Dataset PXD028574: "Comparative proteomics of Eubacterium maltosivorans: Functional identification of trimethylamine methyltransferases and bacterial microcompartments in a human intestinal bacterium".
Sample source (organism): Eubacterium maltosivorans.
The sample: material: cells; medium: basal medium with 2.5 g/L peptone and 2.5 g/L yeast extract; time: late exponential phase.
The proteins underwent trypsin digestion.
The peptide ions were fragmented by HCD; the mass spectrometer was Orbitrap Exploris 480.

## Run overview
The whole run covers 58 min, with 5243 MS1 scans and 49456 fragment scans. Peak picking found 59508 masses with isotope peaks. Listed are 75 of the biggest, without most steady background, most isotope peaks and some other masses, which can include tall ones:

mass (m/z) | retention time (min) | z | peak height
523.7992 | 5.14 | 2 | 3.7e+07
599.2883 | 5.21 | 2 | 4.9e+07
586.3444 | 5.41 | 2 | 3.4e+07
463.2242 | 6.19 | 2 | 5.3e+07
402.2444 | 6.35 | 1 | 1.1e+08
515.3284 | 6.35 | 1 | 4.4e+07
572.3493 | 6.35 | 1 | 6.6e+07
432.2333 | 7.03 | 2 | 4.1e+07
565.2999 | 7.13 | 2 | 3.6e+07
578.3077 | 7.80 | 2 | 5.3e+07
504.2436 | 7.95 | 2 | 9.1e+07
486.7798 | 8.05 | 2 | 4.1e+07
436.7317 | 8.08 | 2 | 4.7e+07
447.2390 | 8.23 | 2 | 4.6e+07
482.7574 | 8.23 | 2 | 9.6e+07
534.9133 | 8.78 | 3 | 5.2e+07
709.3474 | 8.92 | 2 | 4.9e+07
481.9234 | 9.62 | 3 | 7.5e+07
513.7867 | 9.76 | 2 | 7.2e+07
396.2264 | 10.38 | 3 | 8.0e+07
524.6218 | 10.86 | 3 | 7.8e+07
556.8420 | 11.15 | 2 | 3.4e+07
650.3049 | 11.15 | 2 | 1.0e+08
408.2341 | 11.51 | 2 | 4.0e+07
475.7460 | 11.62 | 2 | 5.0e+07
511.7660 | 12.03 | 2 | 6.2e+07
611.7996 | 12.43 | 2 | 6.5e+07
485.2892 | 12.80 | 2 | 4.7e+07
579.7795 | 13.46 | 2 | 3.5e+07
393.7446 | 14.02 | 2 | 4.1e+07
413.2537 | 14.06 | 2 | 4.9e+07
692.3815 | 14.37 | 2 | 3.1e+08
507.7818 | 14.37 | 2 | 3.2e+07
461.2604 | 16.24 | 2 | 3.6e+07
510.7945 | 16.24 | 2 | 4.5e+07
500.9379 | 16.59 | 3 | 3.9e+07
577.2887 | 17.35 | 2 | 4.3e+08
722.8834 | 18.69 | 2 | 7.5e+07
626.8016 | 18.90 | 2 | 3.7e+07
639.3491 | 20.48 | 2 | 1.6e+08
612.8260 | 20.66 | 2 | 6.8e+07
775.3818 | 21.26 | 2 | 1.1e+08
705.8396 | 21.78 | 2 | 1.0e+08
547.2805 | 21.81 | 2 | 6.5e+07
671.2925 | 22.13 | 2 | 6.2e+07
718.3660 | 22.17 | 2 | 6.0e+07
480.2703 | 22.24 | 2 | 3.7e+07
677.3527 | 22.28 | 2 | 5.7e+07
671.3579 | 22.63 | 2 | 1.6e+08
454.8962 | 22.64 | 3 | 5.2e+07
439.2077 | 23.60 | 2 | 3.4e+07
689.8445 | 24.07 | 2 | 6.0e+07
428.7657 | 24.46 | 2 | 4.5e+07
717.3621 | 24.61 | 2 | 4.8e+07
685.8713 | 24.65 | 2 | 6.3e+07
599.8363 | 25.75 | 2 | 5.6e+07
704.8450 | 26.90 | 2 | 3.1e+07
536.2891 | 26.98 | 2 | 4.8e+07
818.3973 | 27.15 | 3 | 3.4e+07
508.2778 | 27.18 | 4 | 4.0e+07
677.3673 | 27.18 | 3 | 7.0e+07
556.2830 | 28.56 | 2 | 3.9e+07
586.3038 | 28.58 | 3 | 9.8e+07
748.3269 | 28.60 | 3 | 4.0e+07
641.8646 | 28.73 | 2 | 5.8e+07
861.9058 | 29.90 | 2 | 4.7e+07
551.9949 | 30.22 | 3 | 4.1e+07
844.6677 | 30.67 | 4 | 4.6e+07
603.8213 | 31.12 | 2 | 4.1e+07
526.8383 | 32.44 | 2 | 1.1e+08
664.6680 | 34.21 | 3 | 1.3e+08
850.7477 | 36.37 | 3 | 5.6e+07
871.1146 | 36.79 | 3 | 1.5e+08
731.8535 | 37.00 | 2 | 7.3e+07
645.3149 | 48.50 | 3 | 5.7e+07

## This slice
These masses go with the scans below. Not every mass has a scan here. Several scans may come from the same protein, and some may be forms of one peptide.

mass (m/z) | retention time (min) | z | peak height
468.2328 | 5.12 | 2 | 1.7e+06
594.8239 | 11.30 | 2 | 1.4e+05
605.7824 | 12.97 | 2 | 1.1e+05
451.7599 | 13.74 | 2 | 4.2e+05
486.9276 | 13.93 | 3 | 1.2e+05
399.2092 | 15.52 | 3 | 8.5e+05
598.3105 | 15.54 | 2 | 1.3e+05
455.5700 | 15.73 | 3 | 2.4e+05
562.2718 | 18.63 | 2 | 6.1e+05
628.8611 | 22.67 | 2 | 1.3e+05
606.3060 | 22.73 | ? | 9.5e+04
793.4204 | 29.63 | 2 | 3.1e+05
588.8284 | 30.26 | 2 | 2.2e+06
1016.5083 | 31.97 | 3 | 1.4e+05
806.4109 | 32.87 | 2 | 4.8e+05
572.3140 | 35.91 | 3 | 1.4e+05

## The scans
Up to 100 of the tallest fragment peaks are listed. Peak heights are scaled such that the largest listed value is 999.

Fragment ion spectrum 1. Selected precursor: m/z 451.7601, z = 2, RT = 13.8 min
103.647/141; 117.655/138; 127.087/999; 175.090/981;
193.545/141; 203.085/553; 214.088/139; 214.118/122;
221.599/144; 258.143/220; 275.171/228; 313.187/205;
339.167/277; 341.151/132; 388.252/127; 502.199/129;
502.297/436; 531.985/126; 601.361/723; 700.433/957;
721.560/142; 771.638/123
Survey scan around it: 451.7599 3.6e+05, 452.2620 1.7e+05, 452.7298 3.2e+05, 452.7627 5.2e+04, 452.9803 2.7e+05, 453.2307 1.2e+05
Fragment matches: y2 = 275.171, y3 = 388.252, y4 = 502.297, y5 = 601.361, y6 = 700.433, b2 = 203.085, y2-NH3 = 258.143, a2 = 175.090, internal VN = 214.118, internal VVN = 313.187
Match: AMVVNIQK [99%]

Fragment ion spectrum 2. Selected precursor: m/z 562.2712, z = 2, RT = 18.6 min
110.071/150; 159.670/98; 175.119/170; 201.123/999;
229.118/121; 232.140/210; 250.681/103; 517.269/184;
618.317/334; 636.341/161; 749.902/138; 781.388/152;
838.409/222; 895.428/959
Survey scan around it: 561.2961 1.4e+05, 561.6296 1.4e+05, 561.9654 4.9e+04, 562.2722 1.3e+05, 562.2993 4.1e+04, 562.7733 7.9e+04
Fragment matches: y1 = 175.119, y2 = 232.140, y5 = 517.269, y6 = 618.317, y7 = 781.388, y8 = 838.409, y9 = 895.428, b2 = 229.118, a2 = 201.123
Match: DIGGYTGLDGR [99%]

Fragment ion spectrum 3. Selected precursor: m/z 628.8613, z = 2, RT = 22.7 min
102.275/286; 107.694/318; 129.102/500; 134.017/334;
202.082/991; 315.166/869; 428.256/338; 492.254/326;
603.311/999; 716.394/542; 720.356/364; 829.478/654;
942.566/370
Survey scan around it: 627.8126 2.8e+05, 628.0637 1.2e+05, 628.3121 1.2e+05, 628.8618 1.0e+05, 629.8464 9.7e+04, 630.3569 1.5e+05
Fragment matches: y7 = 603.311, y8 = 716.394, y9 = 829.478, y10 = 942.566, b2 = 202.082, b3 = 315.166, y1-H2O = 129.102
Match: SNIILIGPTGSGK [90%]

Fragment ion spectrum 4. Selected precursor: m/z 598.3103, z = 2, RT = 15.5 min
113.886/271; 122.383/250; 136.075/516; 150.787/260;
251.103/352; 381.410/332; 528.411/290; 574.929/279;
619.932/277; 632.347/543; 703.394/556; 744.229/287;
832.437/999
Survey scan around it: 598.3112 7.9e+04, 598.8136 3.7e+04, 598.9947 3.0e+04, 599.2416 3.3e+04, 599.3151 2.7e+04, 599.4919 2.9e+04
Fragment matches: y5 = 632.347, y6 = 703.394, y7 = 832.437, b2 = 251.103, Imm-Y = 136.075
Match: YSIEAMTRPK [90%]

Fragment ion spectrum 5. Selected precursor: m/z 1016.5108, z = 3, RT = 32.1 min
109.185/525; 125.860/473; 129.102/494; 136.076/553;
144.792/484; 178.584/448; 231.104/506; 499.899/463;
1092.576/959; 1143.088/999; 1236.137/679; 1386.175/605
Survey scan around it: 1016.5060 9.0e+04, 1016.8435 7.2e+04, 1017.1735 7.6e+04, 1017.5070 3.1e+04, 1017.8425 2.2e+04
Fragment matches: y22^2 = 1092.576, y23^2 = 1143.088, y24^2 = 1236.137, y27^2 = 1386.175, Imm-Y = 136.076
Match: YLNGEWTGGNDEGQTLAIKSPIDGSLVGR [60%]

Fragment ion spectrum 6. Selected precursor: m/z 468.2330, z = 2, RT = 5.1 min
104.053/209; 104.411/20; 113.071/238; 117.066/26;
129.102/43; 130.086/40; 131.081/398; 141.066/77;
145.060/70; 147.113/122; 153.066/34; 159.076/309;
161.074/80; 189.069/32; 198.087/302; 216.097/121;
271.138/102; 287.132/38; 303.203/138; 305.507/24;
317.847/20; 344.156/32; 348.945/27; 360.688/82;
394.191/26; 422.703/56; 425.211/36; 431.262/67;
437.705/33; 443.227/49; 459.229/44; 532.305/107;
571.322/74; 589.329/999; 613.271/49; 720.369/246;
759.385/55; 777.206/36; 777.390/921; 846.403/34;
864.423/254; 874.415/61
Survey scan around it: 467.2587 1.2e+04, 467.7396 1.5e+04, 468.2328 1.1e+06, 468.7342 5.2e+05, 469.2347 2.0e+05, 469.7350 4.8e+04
Fragment matches: y1 = 147.113, y3 = 303.203, y4 = 431.262, y5 = 532.305, y6 = 589.329, y7 = 720.369, y7^2 = 360.688, y8 = 777.390, y9 = 864.423, b2 = 159.076, b3 = 216.097, y1-H2O = 129.102, y1-NH3 = 130.086, y6-H2O = 571.322, y8-H2O = 759.385, b2-H2O = 141.066, b3-H2O = 198.087, a2 = 131.081, parent-H2O^2 = 459.229, internal SG-CO = 117.066, internal SG = 145.060, internal GM-CO = 161.074, internal GM = 189.069, internal GTQG = 344.156, Imm-M = 104.053
Match: ASGMGTQGVK [99%]

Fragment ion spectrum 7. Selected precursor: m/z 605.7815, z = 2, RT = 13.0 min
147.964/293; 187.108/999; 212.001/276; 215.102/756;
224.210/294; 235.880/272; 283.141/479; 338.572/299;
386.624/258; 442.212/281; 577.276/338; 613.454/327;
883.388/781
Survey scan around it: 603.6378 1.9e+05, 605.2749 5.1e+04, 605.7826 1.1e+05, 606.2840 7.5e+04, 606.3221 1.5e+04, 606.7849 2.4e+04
Fragment matches: y7 = 883.388, b2 = 215.102, a2 = 187.108
Match: DVLTNNYDEK [60%]

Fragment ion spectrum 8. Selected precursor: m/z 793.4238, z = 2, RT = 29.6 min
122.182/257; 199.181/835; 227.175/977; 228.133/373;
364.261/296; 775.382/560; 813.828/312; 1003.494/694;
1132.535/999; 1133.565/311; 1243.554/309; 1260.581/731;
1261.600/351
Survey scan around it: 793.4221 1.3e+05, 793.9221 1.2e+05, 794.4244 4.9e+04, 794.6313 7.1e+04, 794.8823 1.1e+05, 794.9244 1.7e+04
Fragment matches: y7 = 775.382, y9 = 1003.494, y10 = 1132.535, b2 = 227.175, a2 = 199.181, internal VQ = 228.133
Match: ILVQEEVADELAEK [90%]

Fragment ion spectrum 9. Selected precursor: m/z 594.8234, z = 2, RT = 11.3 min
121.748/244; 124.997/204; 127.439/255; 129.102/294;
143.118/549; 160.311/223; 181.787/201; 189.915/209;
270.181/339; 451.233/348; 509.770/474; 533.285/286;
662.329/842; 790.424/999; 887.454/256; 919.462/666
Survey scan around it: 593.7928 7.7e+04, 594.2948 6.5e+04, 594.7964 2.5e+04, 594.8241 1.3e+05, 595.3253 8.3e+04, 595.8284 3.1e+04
Fragment matches: no assignments
Match: unassigned

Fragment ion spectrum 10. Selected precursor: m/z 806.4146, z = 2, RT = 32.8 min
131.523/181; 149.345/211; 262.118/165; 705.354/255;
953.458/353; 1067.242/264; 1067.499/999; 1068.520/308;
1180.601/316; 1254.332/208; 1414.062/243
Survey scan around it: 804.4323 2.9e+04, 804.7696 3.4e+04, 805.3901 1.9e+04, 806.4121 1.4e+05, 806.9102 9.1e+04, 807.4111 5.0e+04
Fragment matches: y7 = 705.354, y9 = 953.458, y10 = 1067.499, y11 = 1180.601, internal NF = 262.118
Match: GINFINFTGSTEVGR [90%]

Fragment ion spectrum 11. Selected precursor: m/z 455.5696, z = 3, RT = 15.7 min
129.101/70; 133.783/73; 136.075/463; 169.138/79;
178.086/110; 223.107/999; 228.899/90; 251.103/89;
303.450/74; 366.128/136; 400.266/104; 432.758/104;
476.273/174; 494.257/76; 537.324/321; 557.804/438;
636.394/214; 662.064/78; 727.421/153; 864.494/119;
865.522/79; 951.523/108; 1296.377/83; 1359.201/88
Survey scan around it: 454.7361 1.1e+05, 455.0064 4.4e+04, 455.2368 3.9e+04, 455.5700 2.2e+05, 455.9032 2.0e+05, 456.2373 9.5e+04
Fragment matches: y3 = 400.266, y4 = 537.324, y5 = 636.394, y7^2 = 432.758, y8^2 = 476.273, y9^2 = 557.804, b2 = 251.103, y1-H2O = 129.101, a2 = 223.107, internal YSD = 366.128, Imm-Y = 136.075
Match: SYYSDLVHRPK [99%]

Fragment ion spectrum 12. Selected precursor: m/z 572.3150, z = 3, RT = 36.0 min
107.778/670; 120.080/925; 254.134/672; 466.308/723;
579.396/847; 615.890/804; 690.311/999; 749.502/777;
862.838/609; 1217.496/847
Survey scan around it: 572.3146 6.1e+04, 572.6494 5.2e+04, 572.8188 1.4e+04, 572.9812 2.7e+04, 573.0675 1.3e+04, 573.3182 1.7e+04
Fragment matches: y7 = 690.311, b4 = 466.308, b5 = 579.396, b7 = 749.502, Imm-F = 120.080
Match: RIPVIIGFEGWDAGGK [90%]

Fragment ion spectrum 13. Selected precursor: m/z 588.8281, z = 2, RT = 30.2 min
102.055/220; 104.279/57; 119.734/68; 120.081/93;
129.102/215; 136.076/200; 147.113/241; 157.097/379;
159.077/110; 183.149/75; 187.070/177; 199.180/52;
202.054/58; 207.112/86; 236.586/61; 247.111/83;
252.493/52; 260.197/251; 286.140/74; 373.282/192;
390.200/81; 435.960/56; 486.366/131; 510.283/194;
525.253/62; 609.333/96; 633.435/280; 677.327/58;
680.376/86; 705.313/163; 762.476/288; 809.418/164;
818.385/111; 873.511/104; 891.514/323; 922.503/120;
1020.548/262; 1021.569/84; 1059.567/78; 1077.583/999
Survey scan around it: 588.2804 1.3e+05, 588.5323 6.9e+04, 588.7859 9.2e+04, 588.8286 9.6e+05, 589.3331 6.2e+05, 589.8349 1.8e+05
Fragment matches: y1 = 147.113, y2 = 260.197, y3 = 373.282, y4 = 486.366, y5 = 633.435, y6 = 762.476, y7 = 891.514, y9 = 1077.583, b2 = 157.097, b3 = 286.140, y7-H2O = 873.511, y9-H2O = 1059.567, a2 = 129.102, internal GE-CO = 159.077, internal GE = 187.070, internal EFL = 390.200, Imm-E = 102.055, Imm-F = 120.081
Match: VGEEEFLILK [99%]

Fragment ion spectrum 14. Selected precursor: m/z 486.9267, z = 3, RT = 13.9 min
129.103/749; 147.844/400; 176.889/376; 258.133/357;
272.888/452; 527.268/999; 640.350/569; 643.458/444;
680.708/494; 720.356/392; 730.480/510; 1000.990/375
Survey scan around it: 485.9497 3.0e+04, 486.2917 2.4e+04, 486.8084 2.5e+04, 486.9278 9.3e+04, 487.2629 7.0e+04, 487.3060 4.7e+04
Fragment matches: y4 = 527.268, y5 = 640.350, b6 = 720.356
Match: AKLDEYVISQHR [90%]

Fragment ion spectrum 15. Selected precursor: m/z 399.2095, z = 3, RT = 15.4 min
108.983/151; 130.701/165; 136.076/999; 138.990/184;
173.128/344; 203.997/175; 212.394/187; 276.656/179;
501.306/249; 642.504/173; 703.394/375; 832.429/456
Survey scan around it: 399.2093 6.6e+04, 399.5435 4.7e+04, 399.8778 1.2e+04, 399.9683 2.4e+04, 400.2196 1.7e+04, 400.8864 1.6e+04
Fragment matches: y4 = 501.306, y6 = 703.394, y7 = 832.429, Imm-Y = 136.076
Match: YSIEAMTRPK [90%]

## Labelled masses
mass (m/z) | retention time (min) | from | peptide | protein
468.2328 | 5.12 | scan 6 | ASGMGTQGVK | NADP-dependent glyceraldehyde-3-phosphate dehydrogenase (A0A4P9C3U5)
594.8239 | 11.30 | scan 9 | no label | -
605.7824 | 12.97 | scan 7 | DVLTNNYDEK (uncertain) | ParB/RepB/Spo0J family partition protein (A0A4P9C9Y7), if the peptide is right
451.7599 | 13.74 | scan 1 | AMVVNIQK | NADP-dependent glyceraldehyde-3-phosphate dehydrogenase (A0A4P9C3U5)
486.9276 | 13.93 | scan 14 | AKLDEYVISQHR | clpX
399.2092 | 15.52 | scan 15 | YSIEAMTRPK | NADP-dependent glyceraldehyde-3-phosphate dehydrogenase (A0A4P9C3U5)
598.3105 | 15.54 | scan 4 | YSIEAMTRPK | NADP-dependent glyceraldehyde-3-phosphate dehydrogenase (A0A4P9C3U5)
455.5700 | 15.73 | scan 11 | SYYSDLVHRPK | pap
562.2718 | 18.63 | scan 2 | DIGGYTGLDGR | Protein-tyrosine-phosphatase (A0A4P9CCE5)
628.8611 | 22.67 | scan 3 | SNIILIGPTGSGK | clpX
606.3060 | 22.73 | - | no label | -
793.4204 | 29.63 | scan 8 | ILVQEEVADELAEK | NADP-dependent glyceraldehyde-3-phosphate dehydrogenase (A0A4P9C3U5)
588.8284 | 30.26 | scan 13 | VGEEEFLILK | groES
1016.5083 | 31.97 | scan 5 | YLNGEWTGGNDEGQTLAIKSPIDGSLVGR (uncertain) | NADP-dependent glyceraldehyde-3-phosphate dehydrogenase (A0A4P9C3U5), if the peptide is right
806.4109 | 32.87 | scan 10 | GINFINFTGSTEVGR | NADP-dependent glyceraldehyde-3-phosphate dehydrogenase (A0A4P9C3U5)
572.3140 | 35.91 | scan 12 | RIPVIIGFEGWDAGGK | pap

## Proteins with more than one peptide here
- Scans 1, 4, 6, 8, 10 and 15: 5 peptides of NADP-dependent glyceraldehyde-3-phosphate dehydrogenase (CPZ25_001000, A0A4P9C3U5). These scans cover residues 237-251, 305-318 and 464-491 of its 493 residues. Scan 5 may belong here too.
- Scans 3 and 14: 2 peptides of ATP-dependent Clp protease ATP-binding subunit ClpX (clpX, A0A4P9CCG0). These scans cover residues 68-79 and 110-122 of its 421 residues.
- Scans 11 and 12: 2 peptides of Polyphosphate:AMP phosphotransferase (pap, A0A4P9C5M2). These scans cover residues 106-116 and 294-309 of its 495 residues.